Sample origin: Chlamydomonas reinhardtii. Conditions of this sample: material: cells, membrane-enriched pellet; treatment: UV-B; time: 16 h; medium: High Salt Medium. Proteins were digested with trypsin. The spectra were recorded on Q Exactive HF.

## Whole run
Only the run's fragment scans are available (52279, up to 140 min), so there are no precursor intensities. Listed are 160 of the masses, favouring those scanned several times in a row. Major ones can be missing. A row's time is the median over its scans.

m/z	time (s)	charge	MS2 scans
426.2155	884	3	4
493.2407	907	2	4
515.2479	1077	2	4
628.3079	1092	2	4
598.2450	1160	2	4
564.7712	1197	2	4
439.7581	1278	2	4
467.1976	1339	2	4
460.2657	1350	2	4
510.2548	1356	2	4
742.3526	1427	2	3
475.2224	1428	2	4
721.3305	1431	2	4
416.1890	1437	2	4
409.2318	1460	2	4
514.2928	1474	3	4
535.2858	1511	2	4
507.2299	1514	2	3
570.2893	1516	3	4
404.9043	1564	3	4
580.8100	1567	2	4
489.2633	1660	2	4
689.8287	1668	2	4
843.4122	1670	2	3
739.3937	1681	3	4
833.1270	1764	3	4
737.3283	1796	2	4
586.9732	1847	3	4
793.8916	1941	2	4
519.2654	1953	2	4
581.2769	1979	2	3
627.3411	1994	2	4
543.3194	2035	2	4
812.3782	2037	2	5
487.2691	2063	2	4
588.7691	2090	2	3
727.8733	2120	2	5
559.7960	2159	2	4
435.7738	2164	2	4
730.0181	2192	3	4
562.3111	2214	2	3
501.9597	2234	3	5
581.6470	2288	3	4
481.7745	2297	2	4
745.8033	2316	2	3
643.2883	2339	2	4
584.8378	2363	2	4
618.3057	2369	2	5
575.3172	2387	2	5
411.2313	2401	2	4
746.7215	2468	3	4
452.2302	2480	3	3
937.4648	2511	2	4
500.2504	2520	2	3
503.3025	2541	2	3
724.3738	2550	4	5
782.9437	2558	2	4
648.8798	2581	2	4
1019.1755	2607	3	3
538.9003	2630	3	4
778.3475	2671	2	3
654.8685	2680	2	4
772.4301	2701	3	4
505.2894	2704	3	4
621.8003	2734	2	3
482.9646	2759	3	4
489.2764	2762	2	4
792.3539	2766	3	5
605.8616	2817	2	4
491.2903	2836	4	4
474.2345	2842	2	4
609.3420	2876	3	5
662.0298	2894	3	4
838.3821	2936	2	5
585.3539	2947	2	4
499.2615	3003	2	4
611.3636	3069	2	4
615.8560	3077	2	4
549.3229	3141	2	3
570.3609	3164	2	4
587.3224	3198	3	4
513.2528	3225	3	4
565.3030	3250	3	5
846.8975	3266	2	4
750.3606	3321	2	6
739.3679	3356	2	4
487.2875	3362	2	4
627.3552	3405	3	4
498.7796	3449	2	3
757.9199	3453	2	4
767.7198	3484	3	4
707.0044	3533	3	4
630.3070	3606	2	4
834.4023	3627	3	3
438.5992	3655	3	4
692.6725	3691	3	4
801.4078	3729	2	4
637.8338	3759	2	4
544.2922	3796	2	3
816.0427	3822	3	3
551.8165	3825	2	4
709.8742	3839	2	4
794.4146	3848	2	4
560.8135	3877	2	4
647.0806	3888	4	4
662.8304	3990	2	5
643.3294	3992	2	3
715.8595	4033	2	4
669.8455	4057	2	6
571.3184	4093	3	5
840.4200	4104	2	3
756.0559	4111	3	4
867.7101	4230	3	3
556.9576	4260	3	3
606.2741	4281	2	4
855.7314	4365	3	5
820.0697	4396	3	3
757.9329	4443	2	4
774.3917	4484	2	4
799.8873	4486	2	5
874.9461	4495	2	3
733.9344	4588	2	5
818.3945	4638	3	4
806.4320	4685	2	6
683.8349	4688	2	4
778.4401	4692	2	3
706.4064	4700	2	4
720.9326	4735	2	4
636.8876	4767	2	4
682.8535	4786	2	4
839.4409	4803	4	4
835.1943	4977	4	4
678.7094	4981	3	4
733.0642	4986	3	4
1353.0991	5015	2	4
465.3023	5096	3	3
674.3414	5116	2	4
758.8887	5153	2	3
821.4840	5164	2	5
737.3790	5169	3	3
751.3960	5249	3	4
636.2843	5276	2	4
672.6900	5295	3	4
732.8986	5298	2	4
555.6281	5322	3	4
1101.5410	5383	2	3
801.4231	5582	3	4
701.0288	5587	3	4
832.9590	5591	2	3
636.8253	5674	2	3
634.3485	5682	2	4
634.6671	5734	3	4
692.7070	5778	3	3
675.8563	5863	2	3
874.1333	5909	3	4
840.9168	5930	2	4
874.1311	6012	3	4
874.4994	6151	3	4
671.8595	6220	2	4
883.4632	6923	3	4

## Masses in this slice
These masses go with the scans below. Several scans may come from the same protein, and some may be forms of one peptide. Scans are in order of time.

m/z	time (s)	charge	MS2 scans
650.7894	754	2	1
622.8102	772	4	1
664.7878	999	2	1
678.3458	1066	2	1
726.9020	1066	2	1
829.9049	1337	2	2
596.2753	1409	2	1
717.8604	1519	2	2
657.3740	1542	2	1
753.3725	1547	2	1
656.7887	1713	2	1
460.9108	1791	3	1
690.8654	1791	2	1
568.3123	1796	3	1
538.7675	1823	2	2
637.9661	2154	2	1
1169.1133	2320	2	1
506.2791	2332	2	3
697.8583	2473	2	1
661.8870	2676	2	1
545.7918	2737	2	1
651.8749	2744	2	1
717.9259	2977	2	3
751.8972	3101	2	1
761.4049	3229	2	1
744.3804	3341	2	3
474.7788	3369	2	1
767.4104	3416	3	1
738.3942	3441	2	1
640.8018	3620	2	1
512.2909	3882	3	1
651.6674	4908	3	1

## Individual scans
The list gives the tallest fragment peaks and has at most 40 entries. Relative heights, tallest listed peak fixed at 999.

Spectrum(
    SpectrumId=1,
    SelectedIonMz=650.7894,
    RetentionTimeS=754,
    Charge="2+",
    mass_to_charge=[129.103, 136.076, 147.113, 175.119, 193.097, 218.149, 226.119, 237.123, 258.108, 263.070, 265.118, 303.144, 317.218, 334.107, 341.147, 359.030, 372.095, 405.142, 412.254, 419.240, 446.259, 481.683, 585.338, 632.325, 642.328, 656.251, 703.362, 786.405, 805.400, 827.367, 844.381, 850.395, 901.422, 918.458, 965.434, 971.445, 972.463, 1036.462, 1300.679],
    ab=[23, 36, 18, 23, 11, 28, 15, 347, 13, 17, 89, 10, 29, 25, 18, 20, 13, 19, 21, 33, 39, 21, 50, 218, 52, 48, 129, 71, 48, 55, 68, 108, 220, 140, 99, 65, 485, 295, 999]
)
Assignment: TYADM[Oxidation]AGEEVAK
Probability: 0.99
Other candidates: none in contention
Source protein: CR057 protein (CHLRE_03g172300v5, Q84X74)
Identified fragments: 129.103 [y1-18], 136.076 [immonium Y], 147.113 [y1], 218.149 [y2], 237.123 [a2], 258.108 [int AGE], 265.118 [b2], 317.218 [y3], 334.107 [int ADM[Oxidation]], 405.142 [int ADM[Oxidation]A], 446.259 [y4], 632.325 [y6], 703.362 [y7], 850.395 [y8], 901.422 [y9-64], 965.434 [y9], 972.463 [y10-64], 1036.462 [y10]

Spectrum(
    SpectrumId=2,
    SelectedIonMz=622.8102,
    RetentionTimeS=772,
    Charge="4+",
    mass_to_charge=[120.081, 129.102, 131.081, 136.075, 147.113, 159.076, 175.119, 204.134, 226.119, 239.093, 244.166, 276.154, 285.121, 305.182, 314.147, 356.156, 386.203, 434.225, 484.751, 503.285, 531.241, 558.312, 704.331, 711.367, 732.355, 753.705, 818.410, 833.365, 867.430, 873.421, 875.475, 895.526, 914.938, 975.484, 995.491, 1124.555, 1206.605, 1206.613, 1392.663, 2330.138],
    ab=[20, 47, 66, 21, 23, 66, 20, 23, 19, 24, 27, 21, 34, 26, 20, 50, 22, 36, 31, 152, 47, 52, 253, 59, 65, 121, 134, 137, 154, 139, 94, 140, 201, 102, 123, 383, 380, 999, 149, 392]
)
Assignment: SAAGVRPAGSGGGAGEPSFTRDPTTGK
Probability: 0.90
Other candidates: none in contention
Source protein: Uncharacterized protein (CHLRE_19g751197v5, A0A2K3CNG0)
Identified fragments: 120.081 [immonium F], 129.102 [y1-18], 131.081 [a2], 147.113 [y1], 159.076 [b2], 204.134 [y2], 226.119 [int PAG], 305.182 [y3], 386.203 [b5], 484.751 [b12(2+)], 503.285 [y5], 704.331 [int PSFTRD], 732.355 [y14(2+)], 753.705 [y24(3+)], 875.475 [y8], 1206.613 [y11], 1392.663 [y13], 2330.138 [y25]

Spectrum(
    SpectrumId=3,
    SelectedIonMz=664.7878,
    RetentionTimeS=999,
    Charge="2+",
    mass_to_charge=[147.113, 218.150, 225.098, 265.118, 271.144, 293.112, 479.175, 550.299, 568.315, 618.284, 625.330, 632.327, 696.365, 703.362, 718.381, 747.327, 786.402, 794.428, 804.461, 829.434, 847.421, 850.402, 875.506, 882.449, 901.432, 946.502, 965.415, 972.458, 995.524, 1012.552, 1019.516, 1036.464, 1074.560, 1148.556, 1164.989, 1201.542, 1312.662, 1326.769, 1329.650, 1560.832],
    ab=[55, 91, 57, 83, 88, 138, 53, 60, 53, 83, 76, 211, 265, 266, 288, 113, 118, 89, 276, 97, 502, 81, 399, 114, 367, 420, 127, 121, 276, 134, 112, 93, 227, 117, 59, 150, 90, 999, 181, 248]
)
Relative to scan 1, the neutral mass is about 28.00 Da heavier. Shared peaks include that scan's y1, y2, y6, y7, y8, y9 and y10. Moved by the same mass: scan 1's b2 to 293.112.
Assignment: [Formyl]-TYADM[Oxidation]AGEEVAK
Probability: 0.85
Other candidates: none in contention
Source protein: CR057 protein (CHLRE_03g172300v5, Q84X74)
Identified fragments: 147.113 [y1], 218.150 [y2], 265.118 [a2], 293.112 [b2], 479.175 [b4], 632.327 [y6], 703.362 [y7], 786.402 [y8-64], 850.402 [y8], 901.432 [y9-64], 965.415 [y9], 972.458 [y10-64], 1036.464 [y10]

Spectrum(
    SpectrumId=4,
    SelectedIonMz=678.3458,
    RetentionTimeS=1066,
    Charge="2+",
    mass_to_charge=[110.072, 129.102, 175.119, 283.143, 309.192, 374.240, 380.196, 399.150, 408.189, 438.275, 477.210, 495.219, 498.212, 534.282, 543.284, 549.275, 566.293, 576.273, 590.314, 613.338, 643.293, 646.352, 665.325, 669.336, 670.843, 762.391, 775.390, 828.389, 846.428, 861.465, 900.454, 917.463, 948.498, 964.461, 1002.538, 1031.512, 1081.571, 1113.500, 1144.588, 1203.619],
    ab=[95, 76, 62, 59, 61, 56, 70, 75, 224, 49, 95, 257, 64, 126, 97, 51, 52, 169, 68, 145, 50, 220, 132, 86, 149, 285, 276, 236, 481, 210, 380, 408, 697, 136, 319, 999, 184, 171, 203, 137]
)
Assignment: [Formyl]-ELHSVATSENLK
Probability: 0.85
Other candidates: none in contention
Source protein: Lhc-like protein Lhl1 (Lhl1, Q5W9T4)
Identified fragments: 110.072 [immonium H], 129.102 [y1-18], 374.240 [y3], 380.196 [a3], 408.189 [b3], 477.210 [b4-18], 495.219 [b4], 534.282 [y10-18(2+)], 543.284 [y10(2+)], 576.273 [b5-18], 590.314 [y5], 665.325 [b6], 669.336 [precursor-18(2+)], 762.391 [y7], 861.465 [y8], 948.498 [y9]

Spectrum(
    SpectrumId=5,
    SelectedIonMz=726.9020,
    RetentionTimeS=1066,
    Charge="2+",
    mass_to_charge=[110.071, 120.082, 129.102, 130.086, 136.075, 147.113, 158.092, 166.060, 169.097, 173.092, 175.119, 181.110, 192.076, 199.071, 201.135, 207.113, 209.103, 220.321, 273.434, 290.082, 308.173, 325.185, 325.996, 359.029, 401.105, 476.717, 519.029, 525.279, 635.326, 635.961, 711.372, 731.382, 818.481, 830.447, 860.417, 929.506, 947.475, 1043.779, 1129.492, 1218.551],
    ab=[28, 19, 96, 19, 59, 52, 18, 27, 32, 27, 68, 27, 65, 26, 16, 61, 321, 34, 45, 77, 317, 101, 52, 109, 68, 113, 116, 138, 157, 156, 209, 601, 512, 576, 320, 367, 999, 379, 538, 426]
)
Assignment: AHVAAGGAPVQVFTK
Probability: 0.90
Other candidates: none in contention
Source protein: NADP-dependent oxidoreductase domain-containing protein (CHLRE_12g518900v5, A0A2K3D3Y6)
Identified fragments: 110.071 [immonium H], 120.082 [immonium F], 129.102 [y1-18], 130.086 [y1-17], 147.113 [y1], 181.110 [a2], 209.103 [b2], 308.173 [b3], 325.185 [int PVQ], 635.326 [b8], 818.481 [y7], 929.506 [y9-17]

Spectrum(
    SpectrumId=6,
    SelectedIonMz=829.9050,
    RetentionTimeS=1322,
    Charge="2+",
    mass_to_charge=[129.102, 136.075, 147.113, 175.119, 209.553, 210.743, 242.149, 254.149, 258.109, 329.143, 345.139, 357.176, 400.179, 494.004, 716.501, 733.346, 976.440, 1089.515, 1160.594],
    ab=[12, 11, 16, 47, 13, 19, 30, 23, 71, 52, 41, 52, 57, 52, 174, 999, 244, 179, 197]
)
Assignment: ADAVAAALQDPSATSDR
Probability: 0.90
Other candidates: none in contention
Source protein: Glucosamine/galactosamine-6-phosphate isomerase domain-containing protein (CHLRE_08g370650v5, A0A2K3DH97)
Identified fragments: 175.119 [y1], 242.149 [int LQ], 258.109 [b3], 357.176 [b4], 733.346 [y7], 976.440 [y9], 1089.515 [y10]

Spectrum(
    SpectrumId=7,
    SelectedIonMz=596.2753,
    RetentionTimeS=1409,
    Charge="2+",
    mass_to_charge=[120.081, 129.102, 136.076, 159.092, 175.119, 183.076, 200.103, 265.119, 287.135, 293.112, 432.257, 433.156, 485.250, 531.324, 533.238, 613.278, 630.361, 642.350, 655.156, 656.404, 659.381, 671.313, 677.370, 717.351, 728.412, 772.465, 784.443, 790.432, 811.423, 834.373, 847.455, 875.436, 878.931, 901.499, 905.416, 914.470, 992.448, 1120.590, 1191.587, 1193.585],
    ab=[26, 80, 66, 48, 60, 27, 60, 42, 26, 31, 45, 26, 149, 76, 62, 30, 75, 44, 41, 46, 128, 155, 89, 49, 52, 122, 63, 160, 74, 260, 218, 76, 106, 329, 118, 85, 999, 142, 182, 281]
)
Assignment: AQSAYADFYR
Probability: 0.99
Other candidates: none in contention
Source protein: Uncharacterized protein (CHLRE_17g734516v5, A8IW48)
Identified fragments: 120.081 [immonium F], 136.076 [immonium Y], 175.119 [y1], 183.076 [b2-17], 200.103 [b2], 287.135 [b3], 485.250 [y3], 671.313 [y5], 834.373 [y6], 905.416 [y7], 992.448 [y8]

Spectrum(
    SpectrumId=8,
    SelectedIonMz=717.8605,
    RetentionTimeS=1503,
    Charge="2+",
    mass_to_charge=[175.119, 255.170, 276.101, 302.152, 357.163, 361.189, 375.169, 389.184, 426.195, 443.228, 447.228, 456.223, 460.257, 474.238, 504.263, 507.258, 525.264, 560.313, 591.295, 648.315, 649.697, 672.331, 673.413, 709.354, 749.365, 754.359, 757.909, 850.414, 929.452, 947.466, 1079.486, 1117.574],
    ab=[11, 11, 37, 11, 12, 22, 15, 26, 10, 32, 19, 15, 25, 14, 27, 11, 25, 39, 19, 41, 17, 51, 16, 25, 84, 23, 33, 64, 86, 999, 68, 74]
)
Assignment: VSMGLPTTGSVEEK
Probability: 0.99
Other candidates: none in contention
Source protein: CR057 protein (CHLRE_03g172300v5, Q84X74)
Identified fragments: 276.101 [int SMG], 302.152 [int MGL], 357.163 [b4-18], 375.169 [b4], 389.184 [int SMGL], 474.238 [y9(2+)], 504.263 [y4], 591.295 [y5], 648.315 [y6], 709.354 [precursor-17(2+)], 749.365 [y7], 850.414 [y8], 929.452 [y9-18], 947.466 [y9], 1117.574 [y11]

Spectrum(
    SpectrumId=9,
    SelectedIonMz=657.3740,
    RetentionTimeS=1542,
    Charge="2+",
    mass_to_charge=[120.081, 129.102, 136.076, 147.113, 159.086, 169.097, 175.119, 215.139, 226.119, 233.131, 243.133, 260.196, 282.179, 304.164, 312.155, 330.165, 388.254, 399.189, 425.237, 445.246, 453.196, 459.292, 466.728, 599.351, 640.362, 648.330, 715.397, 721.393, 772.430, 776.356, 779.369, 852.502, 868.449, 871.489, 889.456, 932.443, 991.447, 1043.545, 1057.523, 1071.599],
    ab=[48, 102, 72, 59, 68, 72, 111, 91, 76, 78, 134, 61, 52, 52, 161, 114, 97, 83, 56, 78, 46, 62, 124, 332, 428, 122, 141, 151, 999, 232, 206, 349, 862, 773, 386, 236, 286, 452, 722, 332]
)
Assignment: LESIVGGAQAGALK
Probability: 0.99
Other candidates: none in contention
Source protein: Uncharacterized protein (CHLRE_19g751197v5, A0A2K3CNG0)
Identified fragments: 129.102 [y1-18], 147.113 [y1], 215.139 [a2], 243.133 [b2], 260.196 [y2], 312.155 [b3-18], 330.165 [b3], 388.254 [y4], 425.237 [b4-18], 459.292 [y5], 772.430 [y9], 871.489 [y10]

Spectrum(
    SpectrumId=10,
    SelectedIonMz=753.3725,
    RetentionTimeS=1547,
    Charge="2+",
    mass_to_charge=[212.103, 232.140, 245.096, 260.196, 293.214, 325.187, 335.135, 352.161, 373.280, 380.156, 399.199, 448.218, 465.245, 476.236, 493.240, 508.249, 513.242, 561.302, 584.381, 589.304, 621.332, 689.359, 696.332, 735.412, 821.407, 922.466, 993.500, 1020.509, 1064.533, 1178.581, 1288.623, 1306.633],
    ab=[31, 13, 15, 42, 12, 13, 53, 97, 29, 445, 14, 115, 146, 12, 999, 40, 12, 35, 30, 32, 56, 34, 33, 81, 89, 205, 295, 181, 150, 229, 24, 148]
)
Assignment: AQQNAATAEIFEGR
Probability: 0.99
Other candidates: none in contention
Source protein: Protein kinase domain-containing protein (CHLRE_12g511850v5, A0A2K3D2I5)
Identified fragments: 232.140 [y2], 508.249 [y4], 513.242 [b5], 621.332 [y5], 821.407 [y7], 922.466 [y8], 993.500 [y9], 1064.533 [y10], 1178.581 [y11], 1288.623 [y12-18], 1306.633 [y12]

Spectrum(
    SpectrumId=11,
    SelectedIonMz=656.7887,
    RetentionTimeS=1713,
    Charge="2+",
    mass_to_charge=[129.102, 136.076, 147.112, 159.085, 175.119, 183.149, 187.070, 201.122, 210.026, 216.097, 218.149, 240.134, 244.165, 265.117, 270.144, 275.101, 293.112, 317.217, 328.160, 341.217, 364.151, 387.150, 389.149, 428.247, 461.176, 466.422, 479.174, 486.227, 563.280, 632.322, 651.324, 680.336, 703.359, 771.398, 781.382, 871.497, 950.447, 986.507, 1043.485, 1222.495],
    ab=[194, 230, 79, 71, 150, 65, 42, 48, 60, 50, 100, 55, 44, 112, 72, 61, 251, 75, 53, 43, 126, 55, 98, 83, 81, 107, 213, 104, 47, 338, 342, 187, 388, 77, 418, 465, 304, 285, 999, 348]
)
Compared with scan 3, this peptide measures about 16.00 Da lighter. The peaks in common include that scan's b2, b4, y1, y2, y6 and y7.
Assignment: [Formyl]-TYADMAGEEVAK
Probability: 0.90
Other candidates: none in contention
Source protein: CR057 protein (CHLRE_03g172300v5, Q84X74)
Identified fragments: 129.102 [y1-18], 136.076 [immonium Y], 147.112 [y1], 201.122 [y2-17], 218.149 [y2], 265.117 [a2], 275.101 [b2-18], 293.112 [b2], 317.217 [y3], 364.151 [b3], 387.150 [int AGEE], 389.149 [int ADMA], 428.247 [y4-18], 479.174 [b4], 632.322 [y6], 703.359 [y7]

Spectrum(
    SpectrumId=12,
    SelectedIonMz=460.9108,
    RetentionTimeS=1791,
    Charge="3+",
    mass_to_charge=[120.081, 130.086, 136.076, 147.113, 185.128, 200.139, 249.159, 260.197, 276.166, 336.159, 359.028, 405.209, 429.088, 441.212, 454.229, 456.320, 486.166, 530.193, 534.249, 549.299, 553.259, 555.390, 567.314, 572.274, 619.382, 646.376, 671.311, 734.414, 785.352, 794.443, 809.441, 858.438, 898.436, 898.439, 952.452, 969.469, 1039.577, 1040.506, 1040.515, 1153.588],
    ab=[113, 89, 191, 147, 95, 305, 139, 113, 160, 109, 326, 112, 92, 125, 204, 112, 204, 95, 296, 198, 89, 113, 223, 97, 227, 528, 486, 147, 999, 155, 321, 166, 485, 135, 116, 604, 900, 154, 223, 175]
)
Assignment: NLLAALNHEETR
Probability: 0.99
Other candidates: none in contention
Source protein: Porphobilinogen deaminase, chloroplastic (CHLRE_16g663900v5, A8JFB1)
Identified fragments: 185.128 [int LA], 200.139 [a2], 276.166 [y2], 336.159 [y5(2+)], 405.209 [y3], 441.212 [y7-17(2+)], 534.249 [y4], 671.311 [y5], 785.352 [y6], 898.439 [y7], 952.452 [y8-17], 969.469 [y8], 1040.515 [y9], 1153.588 [y10]

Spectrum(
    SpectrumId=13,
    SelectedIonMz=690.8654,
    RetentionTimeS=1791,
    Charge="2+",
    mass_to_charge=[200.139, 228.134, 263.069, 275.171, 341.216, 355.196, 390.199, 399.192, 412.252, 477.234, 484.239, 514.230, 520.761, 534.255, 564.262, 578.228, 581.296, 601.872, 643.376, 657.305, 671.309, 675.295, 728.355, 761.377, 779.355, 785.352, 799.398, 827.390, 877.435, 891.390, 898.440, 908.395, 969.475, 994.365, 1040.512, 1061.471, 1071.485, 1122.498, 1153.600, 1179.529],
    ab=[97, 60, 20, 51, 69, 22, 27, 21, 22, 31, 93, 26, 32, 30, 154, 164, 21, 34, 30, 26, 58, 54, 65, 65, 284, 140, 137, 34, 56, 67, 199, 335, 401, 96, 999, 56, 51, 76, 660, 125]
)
Same neutral mass as scan 12, in a different charge state and at about the same time. Recurring here: that scan's y4, y5, y6, y7, y8, y9 and y10.
Assignment: NLLAALNHEETR
Probability: 0.99
Other candidates: none in contention
Source protein: Porphobilinogen deaminase, chloroplastic (CHLRE_16g663900v5, A8JFB1)
Identified fragments: 200.139 [a2], 228.134 [b2], 341.216 [b3], 412.252 [b4], 520.761 [y9(2+)], 534.255 [y4], 671.309 [y5], 785.352 [y6], 898.440 [y7], 969.475 [y8], 1040.512 [y9], 1153.600 [y10]
Likely co-fragmented peptide: SPVAEPFAM[Oxidation]DVESQSSDGAK, charge 3, m/z 689.98; its peaks: 275.171 [y3], 355.196 [b4], 390.199 [y4], 477.234 [y5], 484.239 [b5], 564.262 [y6], 581.296 [b6], 779.355 [y8], 799.398 [b8], 908.395 [y9], 1122.498 [y11]

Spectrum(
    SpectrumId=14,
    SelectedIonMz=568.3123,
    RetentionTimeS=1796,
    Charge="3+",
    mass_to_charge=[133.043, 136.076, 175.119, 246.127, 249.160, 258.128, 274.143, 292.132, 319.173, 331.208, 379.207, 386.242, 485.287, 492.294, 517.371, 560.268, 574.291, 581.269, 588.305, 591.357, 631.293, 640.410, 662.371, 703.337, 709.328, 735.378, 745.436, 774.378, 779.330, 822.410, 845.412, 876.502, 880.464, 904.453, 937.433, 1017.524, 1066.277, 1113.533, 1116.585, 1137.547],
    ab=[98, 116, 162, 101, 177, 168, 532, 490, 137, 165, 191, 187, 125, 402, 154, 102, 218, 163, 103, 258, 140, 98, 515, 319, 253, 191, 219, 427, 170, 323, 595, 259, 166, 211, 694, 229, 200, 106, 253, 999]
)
Assignment: AVHALVPGLAAEQDGVR
Probability: 0.99
Other candidates: none in contention
Source protein: Uncharacterized protein (CHLRE_19g751197v5, A0A2K3CNG0)
Identified fragments: 175.119 [y1], 331.208 [y3], 379.207 [b4], 492.294 [b5], 574.291 [y5], 591.357 [b6], 703.337 [y6], 745.436 [b8], 774.378 [y7], 845.412 [y8]
Likely co-fragmented peptide: SIDLQFDGSR, charge 2, m/z 569.28; its peaks: 319.173 [y3], 581.269 [y5], 709.328 [y6], 822.410 [y7], 937.433 [y8]

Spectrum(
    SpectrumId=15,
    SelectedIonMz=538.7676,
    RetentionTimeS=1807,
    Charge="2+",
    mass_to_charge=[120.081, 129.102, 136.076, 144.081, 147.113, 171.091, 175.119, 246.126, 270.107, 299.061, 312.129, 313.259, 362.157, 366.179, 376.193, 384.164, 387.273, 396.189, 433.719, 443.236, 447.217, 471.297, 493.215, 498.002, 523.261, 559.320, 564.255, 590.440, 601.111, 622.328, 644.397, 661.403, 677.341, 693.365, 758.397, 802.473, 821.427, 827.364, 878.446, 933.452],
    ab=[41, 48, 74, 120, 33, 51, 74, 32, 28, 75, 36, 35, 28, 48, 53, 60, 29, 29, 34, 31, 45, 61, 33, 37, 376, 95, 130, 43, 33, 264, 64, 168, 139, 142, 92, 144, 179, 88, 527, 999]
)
Assignment: unidentified

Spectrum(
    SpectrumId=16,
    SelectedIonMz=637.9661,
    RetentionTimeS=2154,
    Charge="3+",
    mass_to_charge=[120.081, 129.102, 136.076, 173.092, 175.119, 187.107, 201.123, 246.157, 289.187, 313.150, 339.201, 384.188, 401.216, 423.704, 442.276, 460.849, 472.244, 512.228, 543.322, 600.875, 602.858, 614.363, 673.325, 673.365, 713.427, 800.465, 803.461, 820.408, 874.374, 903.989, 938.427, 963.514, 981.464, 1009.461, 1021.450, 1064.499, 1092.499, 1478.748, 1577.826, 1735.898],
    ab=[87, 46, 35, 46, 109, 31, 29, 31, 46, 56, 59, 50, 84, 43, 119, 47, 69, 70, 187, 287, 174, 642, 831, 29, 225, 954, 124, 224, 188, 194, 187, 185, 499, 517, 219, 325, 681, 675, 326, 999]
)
Assignment: DTESARDVFAFGGSAPER
Probability: 0.90
Other candidates: none in contention
Source protein: Lhc-like protein Lhl1 (Lhl1, Q5W9T4)
Identified fragments: 120.081 [immonium F], 175.119 [y1], 313.150 [int GSAP], 384.188 [y3-17], 401.216 [y3], 472.244 [y4], 673.325 [y7], 820.408 [y8], 874.374 [b8], 1021.450 [b9], 1064.499 [a10], 1092.499 [b10]

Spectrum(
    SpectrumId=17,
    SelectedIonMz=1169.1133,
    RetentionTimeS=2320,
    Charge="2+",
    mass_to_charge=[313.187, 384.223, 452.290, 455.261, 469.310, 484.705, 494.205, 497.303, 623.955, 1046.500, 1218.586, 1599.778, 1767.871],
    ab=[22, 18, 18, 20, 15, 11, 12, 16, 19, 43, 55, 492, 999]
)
Assignment: none found

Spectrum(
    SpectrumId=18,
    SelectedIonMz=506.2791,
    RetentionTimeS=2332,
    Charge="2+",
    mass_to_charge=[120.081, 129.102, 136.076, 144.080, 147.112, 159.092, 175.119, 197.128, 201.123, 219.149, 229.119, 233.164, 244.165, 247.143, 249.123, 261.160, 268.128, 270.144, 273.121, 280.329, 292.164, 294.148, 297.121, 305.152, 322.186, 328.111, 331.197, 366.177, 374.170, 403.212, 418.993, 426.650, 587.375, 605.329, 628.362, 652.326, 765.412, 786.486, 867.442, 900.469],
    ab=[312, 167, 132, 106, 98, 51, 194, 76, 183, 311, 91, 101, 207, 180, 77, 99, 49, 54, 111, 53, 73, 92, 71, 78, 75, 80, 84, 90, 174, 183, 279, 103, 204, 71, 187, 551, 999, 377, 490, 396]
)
Assignment: VFLFSSSPK
Probability: 0.99
Other candidates: none in contention
Source protein: Uncharacterized protein (CHLRE_06g278221v5, A0A2K3DP79)
Identified fragments: 120.081 [immonium F], 129.102 [y1-18], 147.112 [y1], 219.149 [a2], 244.165 [y2], 247.143 [b2], 331.197 [y3], 652.326 [y6], 765.412 [y7]

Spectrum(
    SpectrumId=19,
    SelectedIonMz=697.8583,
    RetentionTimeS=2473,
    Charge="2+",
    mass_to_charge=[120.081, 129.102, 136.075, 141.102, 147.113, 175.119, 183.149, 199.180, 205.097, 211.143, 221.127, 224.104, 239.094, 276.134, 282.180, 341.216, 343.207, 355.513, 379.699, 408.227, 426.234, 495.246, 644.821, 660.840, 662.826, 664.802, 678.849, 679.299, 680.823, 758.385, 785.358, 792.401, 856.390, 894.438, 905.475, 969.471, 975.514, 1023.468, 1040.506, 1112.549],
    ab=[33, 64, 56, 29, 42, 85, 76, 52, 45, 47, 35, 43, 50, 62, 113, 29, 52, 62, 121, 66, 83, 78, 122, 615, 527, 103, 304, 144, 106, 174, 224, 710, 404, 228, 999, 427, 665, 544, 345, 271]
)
Assignment: GSPLALAQAYM[Oxidation]TR
Probability: 0.90
Other candidates: none in contention
Source protein: Porphobilinogen deaminase, chloroplastic (CHLRE_16g663900v5, A8JFB1)
Identified fragments: 136.075 [immonium Y], 175.119 [y1], 224.104 [b3-18], 282.180 [int PLA], 408.227 [b5-18], 426.234 [b5], 660.840 [y12-17(2+)], 785.358 [y6], 856.390 [y7], 905.475 [y8-64], 969.471 [y8], 1023.468 [y9-17], 1040.506 [y9]

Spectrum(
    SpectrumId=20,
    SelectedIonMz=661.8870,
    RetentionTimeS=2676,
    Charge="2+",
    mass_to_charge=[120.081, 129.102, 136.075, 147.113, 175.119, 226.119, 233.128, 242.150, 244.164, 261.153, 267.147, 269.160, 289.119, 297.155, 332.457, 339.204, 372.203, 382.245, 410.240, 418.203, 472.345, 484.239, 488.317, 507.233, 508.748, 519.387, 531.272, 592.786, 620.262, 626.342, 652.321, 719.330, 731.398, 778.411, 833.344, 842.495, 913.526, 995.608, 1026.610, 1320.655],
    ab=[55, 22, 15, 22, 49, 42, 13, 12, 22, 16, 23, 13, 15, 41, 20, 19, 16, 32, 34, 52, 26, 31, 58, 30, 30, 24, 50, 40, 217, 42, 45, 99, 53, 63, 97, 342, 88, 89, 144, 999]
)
Assignment: APGALAPASDLVLK
Probability: 0.90
Other candidates: none in contention
Source protein: Uncharacterized protein (CHLRE_19g751197v5, A0A2K3CNG0)
Identified fragments: 129.102 [y1-18], 147.113 [y1], 226.119 [b3], 242.150 [int GAL], 269.160 [a4], 297.155 [b4], 339.204 [int PGAL], 382.245 [a5], 410.240 [b5], 472.345 [y4], 484.239 [int PASDL], 842.495 [y8], 913.526 [y9], 1026.610 [y10]

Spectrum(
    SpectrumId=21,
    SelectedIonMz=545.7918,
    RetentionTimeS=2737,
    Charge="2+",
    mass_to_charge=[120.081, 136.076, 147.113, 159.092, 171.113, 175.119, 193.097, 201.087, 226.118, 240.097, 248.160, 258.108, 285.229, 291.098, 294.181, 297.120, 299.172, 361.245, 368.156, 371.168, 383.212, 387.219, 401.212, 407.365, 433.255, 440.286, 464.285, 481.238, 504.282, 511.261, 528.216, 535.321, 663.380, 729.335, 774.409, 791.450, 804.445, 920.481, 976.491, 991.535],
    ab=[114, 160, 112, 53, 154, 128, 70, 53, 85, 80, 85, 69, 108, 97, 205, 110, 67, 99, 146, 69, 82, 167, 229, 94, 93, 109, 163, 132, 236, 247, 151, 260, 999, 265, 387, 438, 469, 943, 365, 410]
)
Assignment: VAEQGAAGLFK
Probability: 0.90
Other candidates: none in contention
Source protein: CR057 protein (CHLRE_03g172300v5, Q84X74)
Identified fragments: 120.081 [immonium F], 147.113 [y1], 171.113 [b2], 201.087 [int AE], 240.097 [int EQ-18], 258.108 [int EQ], 294.181 [y2], 464.285 [y4], 535.321 [y5], 663.380 [y7], 774.409 [y8-17], 791.450 [y8], 920.481 [y9]

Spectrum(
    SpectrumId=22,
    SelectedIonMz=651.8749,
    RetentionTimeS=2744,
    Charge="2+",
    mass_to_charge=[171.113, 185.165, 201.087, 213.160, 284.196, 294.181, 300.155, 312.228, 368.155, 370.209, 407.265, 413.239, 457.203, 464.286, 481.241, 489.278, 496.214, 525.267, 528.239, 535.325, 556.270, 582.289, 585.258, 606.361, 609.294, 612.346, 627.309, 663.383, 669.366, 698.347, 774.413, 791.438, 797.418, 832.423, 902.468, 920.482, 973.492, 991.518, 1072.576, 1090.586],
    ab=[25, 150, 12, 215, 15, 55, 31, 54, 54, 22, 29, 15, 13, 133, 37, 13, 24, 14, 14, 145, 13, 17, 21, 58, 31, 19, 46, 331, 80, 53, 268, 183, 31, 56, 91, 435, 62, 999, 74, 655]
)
Relative to scan 21, the neutral mass is about 212.17 Da heavier. Recurring here: scan 21's y2, y4, y5, y7, y8 and y9.
Assignment: VLVAEQGAAGLFK
Probability: 0.99
Other candidates: none in contention
Source protein: CR057 protein (CHLRE_03g172300v5, Q84X74)
Identified fragments: 171.113 [int VA], 185.165 [a2], 201.087 [int AE], 213.160 [b2], 284.196 [int LVA], 294.181 [y2], 300.155 [int VAE], 312.228 [b3], 407.265 [y3], 413.239 [int LVAE], 464.286 [y4], 535.325 [y5], 606.361 [y6], 663.383 [y7], 774.413 [y8-17], 791.438 [y8], 902.468 [y9-18], 920.482 [y9], 991.518 [y10], 1072.576 [y11-18], 1090.586 [y11]

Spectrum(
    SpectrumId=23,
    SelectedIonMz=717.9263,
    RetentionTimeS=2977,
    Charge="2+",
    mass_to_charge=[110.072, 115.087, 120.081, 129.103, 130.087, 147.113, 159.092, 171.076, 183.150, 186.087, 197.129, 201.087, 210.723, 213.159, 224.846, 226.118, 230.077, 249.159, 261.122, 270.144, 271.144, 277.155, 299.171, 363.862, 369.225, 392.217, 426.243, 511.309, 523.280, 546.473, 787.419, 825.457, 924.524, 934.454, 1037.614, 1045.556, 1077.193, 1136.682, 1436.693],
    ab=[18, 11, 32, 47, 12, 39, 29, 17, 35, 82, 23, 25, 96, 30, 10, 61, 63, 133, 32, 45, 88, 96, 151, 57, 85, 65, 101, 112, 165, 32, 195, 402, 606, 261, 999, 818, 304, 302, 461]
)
Assignment: GQLVLVQITNPPR
Probability: 0.99
Other candidates: none in contention
Source protein: Uncharacterized protein (CHLRE_06g278221v5, A0A2K3DP79)
Identified fragments: 186.087 [b2], 213.159 [int LV], 299.171 [b3], 369.225 [y3], 825.457 [y7], 924.524 [y8], 1037.614 [y9], 1136.682 [y10]

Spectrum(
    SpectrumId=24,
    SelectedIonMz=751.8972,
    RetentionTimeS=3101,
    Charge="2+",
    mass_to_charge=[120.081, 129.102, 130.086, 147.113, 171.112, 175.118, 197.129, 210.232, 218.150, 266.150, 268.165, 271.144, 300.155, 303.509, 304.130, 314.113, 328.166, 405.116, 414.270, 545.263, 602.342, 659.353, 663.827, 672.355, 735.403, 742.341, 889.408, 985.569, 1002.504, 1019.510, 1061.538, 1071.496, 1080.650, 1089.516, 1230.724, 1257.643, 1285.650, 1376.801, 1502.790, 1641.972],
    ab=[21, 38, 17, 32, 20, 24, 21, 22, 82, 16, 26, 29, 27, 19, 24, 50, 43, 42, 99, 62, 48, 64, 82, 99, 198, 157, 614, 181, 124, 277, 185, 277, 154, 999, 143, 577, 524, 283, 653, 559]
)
Assignment: [Formyl]-EDVRDVFISPVAK
Probability: 0.60
Other candidates: none in contention
Source protein: Porphobilinogen deaminase, chloroplastic (CHLRE_16g663900v5, A8JFB1), if the peptide is right
Identified fragments: 120.081 [immonium F], 129.102 [y1-18], 130.086 [y1-17], 147.113 [y1], 171.112 [int VA], 197.129 [int PV], 218.150 [y2], 268.165 [int PVA], 414.270 [y4], 545.263 [b9(2+)], 742.341 [b6], 889.408 [b7], 1002.504 [b8], 1071.496 [b9-18], 1089.516 [b9], 1230.724 [y11], 1257.643 [a11], 1285.650 [b11], 1502.790 [precursor]

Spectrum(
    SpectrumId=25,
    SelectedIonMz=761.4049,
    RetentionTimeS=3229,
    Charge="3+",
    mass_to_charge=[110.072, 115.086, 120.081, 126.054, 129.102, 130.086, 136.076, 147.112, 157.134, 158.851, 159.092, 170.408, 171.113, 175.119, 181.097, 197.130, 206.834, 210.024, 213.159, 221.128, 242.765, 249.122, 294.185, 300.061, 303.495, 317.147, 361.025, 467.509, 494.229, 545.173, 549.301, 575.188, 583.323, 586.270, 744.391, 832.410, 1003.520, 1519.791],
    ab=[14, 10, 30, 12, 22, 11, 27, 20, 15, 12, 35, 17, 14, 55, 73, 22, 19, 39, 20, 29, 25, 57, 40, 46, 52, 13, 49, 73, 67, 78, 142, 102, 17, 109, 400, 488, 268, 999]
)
Assignment: unassigned

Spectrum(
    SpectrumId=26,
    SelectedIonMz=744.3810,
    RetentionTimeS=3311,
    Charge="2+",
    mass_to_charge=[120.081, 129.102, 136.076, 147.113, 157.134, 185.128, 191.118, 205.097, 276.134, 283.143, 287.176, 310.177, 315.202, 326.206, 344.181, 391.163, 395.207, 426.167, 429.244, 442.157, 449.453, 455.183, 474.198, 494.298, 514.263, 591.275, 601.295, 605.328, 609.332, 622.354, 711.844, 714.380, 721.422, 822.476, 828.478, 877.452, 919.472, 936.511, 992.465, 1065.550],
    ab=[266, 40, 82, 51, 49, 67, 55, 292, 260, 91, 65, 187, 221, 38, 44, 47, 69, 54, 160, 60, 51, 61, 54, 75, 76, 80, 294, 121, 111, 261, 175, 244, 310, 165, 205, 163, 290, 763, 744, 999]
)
Assignment: FGAFENTVQAIYK
Probability: 0.99
Other candidates: none in contention
Source protein: CR057 protein (CHLRE_03g172300v5, Q84X74)
Identified fragments: 120.081 [immonium F], 129.102 [y1-18], 136.076 [immonium Y], 147.113 [y1], 157.134 [int AI-28], 185.128 [int AI], 205.097 [b2], 276.134 [b3], 310.177 [y2], 391.163 [int FEN], 494.298 [y4], 605.328 [y5-17], 622.354 [y5], 721.422 [y6], 822.476 [y7], 919.472 [y8-17], 936.511 [y8], 1065.550 [y9]

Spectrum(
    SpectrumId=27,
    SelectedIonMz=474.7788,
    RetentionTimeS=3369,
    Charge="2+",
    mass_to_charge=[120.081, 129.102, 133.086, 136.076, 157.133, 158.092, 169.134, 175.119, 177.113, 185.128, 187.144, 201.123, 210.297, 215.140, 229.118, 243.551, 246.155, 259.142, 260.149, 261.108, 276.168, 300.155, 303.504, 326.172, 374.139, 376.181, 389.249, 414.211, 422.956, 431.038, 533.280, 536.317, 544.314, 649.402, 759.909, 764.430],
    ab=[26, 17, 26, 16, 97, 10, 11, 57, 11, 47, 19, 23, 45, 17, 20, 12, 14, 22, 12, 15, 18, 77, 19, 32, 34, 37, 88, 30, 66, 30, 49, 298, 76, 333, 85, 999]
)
Assignment: ALDLFLTR
Probability: 0.99
Other candidates: none in contention
Source protein: Glucosamine/galactosamine-6-phosphate isomerase domain-containing protein (CHLRE_08g370650v5, A0A2K3DH97)
Identified fragments: 120.081 [immonium F], 157.133 [a2], 158.092 [y1-17], 175.119 [y1], 185.128 [b2], 187.144 [int LT-28], 201.123 [int LD-28], 215.140 [int LT], 229.118 [int LD], 259.142 [y2-17], 260.149 [y4-17(2+)], 276.168 [y2], 300.155 [b3], 389.249 [y3], 536.317 [y4], 649.402 [y5], 764.430 [y6]

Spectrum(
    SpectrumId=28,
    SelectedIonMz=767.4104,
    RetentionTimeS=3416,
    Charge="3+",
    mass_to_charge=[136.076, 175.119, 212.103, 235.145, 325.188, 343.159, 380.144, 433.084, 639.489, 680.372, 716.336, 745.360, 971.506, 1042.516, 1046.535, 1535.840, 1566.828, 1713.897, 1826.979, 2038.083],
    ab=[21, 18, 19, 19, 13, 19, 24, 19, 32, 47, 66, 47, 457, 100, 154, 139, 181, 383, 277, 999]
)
Assignment: YVPNIFQQRPTPSNVEAAIR
Probability: 0.90
Other candidates: none in contention
Source protein: NADP-dependent oxidoreductase domain-containing protein (CHLRE_12g518900v5, A0A2K3D3Y6)
Identified fragments: 136.076 [immonium Y], 175.119 [y1], 212.103 [int PN], 235.145 [a2], 325.188 [int PNI], 343.159 [int NVE], 971.506 [b17(2+)], 1566.828 [y14], 1713.897 [y15], 1826.979 [y16], 2038.083 [y18]

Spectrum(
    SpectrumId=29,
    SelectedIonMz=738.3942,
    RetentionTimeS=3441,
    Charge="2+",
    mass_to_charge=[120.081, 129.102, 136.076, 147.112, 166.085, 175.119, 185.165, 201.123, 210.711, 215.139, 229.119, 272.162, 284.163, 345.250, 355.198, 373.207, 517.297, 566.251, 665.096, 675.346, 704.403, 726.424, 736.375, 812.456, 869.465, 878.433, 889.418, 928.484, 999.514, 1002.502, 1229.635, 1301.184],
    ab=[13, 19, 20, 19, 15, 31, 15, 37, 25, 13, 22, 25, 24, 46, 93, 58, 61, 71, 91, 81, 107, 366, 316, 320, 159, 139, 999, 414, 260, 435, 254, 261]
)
Assignment: unidentified

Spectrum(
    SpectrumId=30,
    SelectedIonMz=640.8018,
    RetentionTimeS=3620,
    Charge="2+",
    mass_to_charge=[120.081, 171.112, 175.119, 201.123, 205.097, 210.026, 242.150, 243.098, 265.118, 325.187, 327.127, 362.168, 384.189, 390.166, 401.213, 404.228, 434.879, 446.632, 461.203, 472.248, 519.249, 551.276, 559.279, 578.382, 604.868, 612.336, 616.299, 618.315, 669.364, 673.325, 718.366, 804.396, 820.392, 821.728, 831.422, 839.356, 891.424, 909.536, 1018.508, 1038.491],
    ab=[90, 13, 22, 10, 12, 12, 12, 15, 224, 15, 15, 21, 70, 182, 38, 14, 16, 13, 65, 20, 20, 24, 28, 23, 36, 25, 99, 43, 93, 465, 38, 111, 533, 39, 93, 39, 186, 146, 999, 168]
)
Against scan 16, this peptide measures about 631.29 Da lighter. The peaks in common include scan 16's y1, y3, y4, y7 and y8. Shifted by that mass: scan 16's b9 to 390.166 (b3 here), b10 to 461.203 (b4 here).
Assignment: [Formyl]-DVFAFGGSAPER
Probability: 0.85
Other candidates: none in contention
Source protein: Lhc-like protein Lhl1 (Lhl1, Q5W9T4)
Identified fragments: 120.081 [immonium F], 175.119 [y1], 205.097 [int FG], 243.098 [b2], 362.168 [a3], 384.189 [y3-17], 390.166 [b3], 401.213 [y3], 461.203 [b4], 472.248 [y4], 559.279 [y5], 616.299 [y6], 673.325 [y7], 820.392 [y8], 891.424 [y9], 1038.491 [y10]

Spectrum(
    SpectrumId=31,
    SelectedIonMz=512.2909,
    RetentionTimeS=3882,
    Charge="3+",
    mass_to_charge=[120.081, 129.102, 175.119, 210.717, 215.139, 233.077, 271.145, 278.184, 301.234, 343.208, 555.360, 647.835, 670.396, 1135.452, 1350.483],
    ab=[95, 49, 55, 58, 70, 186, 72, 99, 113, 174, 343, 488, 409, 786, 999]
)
Assignment: [Gln->pyro-Glu]-QAAAALDKLDLVPAR
Probability: 0.90
Other candidates: none in contention
Source protein: Flavodoxin-like domain-containing protein (CHLRE_12g531900v5, A0A2K3D4W9)
Identified fragments: 175.119 [y1], 278.184 [y5(2+)], 343.208 [y3], 555.360 [y5], 670.396 [y6]

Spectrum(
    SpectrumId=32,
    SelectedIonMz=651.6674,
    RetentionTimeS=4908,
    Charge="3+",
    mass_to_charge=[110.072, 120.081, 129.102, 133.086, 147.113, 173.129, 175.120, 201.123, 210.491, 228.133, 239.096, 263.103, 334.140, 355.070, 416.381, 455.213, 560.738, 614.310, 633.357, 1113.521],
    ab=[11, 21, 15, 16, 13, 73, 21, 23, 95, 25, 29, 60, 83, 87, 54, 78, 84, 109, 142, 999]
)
Assignment: SLLNADLIGFHTFDYAR
Probability: 0.90
Other candidates: none in contention
Source protein: Uncharacterized protein (CHLRE_06g278221v5, A0A2K3DP79)
Identified fragments: 110.072 [immonium H], 120.081 [immonium F], 173.129 [a2], 175.120 [y1], 201.123 [b2], 228.133 [int LN], 263.103 [int FD], 455.213 [y7(2+)], 614.310 [b6], 1113.521 [y9]

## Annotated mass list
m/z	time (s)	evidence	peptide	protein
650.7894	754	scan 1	TYADM[Oxidation]AGEEVAK	CR057 protein (Q84X74)
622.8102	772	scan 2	SAAGVRPAGSGGGAGEPSFTRDPTTGK	Uncharacterized protein (A0A2K3CNG0)
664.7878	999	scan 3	[Formyl]-TYADM[Oxidation]AGEEVAK	CR057 protein (Q84X74)
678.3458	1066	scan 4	[Formyl]-ELHSVATSENLK	Lhl1
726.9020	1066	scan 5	AHVAAGGAPVQVFTK	NADP-dependent oxidoreductase domain-containing protein (A0A2K3D3Y6)
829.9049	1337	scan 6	ADAVAAALQDPSATSDR	Glucosamine/galactosamine-6-phosphate isomerase domain-containing protein (A0A2K3DH97)
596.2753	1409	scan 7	AQSAYADFYR	Uncharacterized protein (A8IW48)
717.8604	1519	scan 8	VSMGLPTTGSVEEK	CR057 protein (Q84X74)
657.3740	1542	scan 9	LESIVGGAQAGALK	Uncharacterized protein (A0A2K3CNG0)
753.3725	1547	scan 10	AQQNAATAEIFEGR	Protein kinase domain-containing protein (A0A2K3D2I5)
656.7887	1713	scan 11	[Formyl]-TYADMAGEEVAK	CR057 protein (Q84X74)
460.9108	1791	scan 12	NLLAALNHEETR	Porphobilinogen deaminase, chloroplastic (A8JFB1)
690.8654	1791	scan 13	NLLAALNHEETR	Porphobilinogen deaminase, chloroplastic (A8JFB1)
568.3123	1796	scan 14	AVHALVPGLAAEQDGVR	Uncharacterized protein (A0A2K3CNG0)
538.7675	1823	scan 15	unknown	-
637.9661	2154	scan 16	DTESARDVFAFGGSAPER	Lhl1
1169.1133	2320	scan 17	unknown	-
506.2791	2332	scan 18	VFLFSSSPK	Uncharacterized protein (A0A2K3DP79)
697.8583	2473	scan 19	GSPLALAQAYM[Oxidation]TR	Porphobilinogen deaminase, chloroplastic (A8JFB1)
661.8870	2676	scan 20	APGALAPASDLVLK	Uncharacterized protein (A0A2K3CNG0)
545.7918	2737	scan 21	VAEQGAAGLFK	CR057 protein (Q84X74)
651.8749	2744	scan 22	VLVAEQGAAGLFK	CR057 protein (Q84X74)
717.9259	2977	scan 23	GQLVLVQITNPPR	Uncharacterized protein (A0A2K3DP79)
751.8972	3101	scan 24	[Formyl]-EDVRDVFISPVAK (uncertain)	Porphobilinogen deaminase, chloroplastic (A8JFB1), if the peptide is right
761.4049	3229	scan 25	unknown	-
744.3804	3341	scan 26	FGAFENTVQAIYK	CR057 protein (Q84X74)
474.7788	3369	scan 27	ALDLFLTR	Glucosamine/galactosamine-6-phosphate isomerase domain-containing protein (A0A2K3DH97)
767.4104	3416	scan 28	YVPNIFQQRPTPSNVEAAIR	NADP-dependent oxidoreductase domain-containing protein (A0A2K3D3Y6)
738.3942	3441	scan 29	unknown	-
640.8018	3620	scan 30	[Formyl]-DVFAFGGSAPER	Lhl1
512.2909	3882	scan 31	[Gln->pyro-Glu]-QAAAALDKLDLVPAR	Flavodoxin-like domain-containing protein (A0A2K3D4W9)
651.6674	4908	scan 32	SLLNADLIGFHTFDYAR	Uncharacterized protein (A0A2K3DP79)

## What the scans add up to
- Scans 1, 3, 8, 11, 21, 22 and 26: 5 peptides of CR057 protein (CHLRE_03g172300v5, Q84X74). These scans cover residues 106-118, 144-155, 232-244 and 336-349 of its 351 residues.
- Scans 2, 9, 14 and 20: 4 peptides of Uncharacterized protein (CHLRE_19g751197v5, A0A2K3CNG0). These scans cover residues 179-192, 356-372, 1326-1352 and 1508-1521 of its 1546 residues.
- Scans 4, 16 and 30: 3 peptides of Lhc-like protein Lhl1 (Lhl1, Q5W9T4). These scans cover residues 45-62 and 121-132 of its 175 residues.
- Scans 5 and 28: 2 peptides of NADP-dependent oxidoreductase domain-containing protein (CHLRE_12g518900v5, A0A2K3D3Y6). These scans cover residues 107-141 of its 379 residues.
- Scans 6 and 27: 2 peptides of Glucosamine/galactosamine-6-phosphate isomerase domain-containing protein (CHLRE_08g370650v5, A0A2K3DH97). These scans cover residues 161-168 and 282-298 of its 345 residues.
- Scans 12, 13 and 19: 2 peptides of Porphobilinogen deaminase, chloroplastic (CHLRE_16g663900v5, A8JFB1). These scans cover residues 49-61 and 255-266 of its 349 residues. Scan 24 may belong here too.
- Scans 18, 23 and 32: 3 peptides of Uncharacterized protein (CHLRE_06g278221v5, A0A2K3DP79). These scans cover residues 240-256, 357-369 and 650-658 of its 912 residues.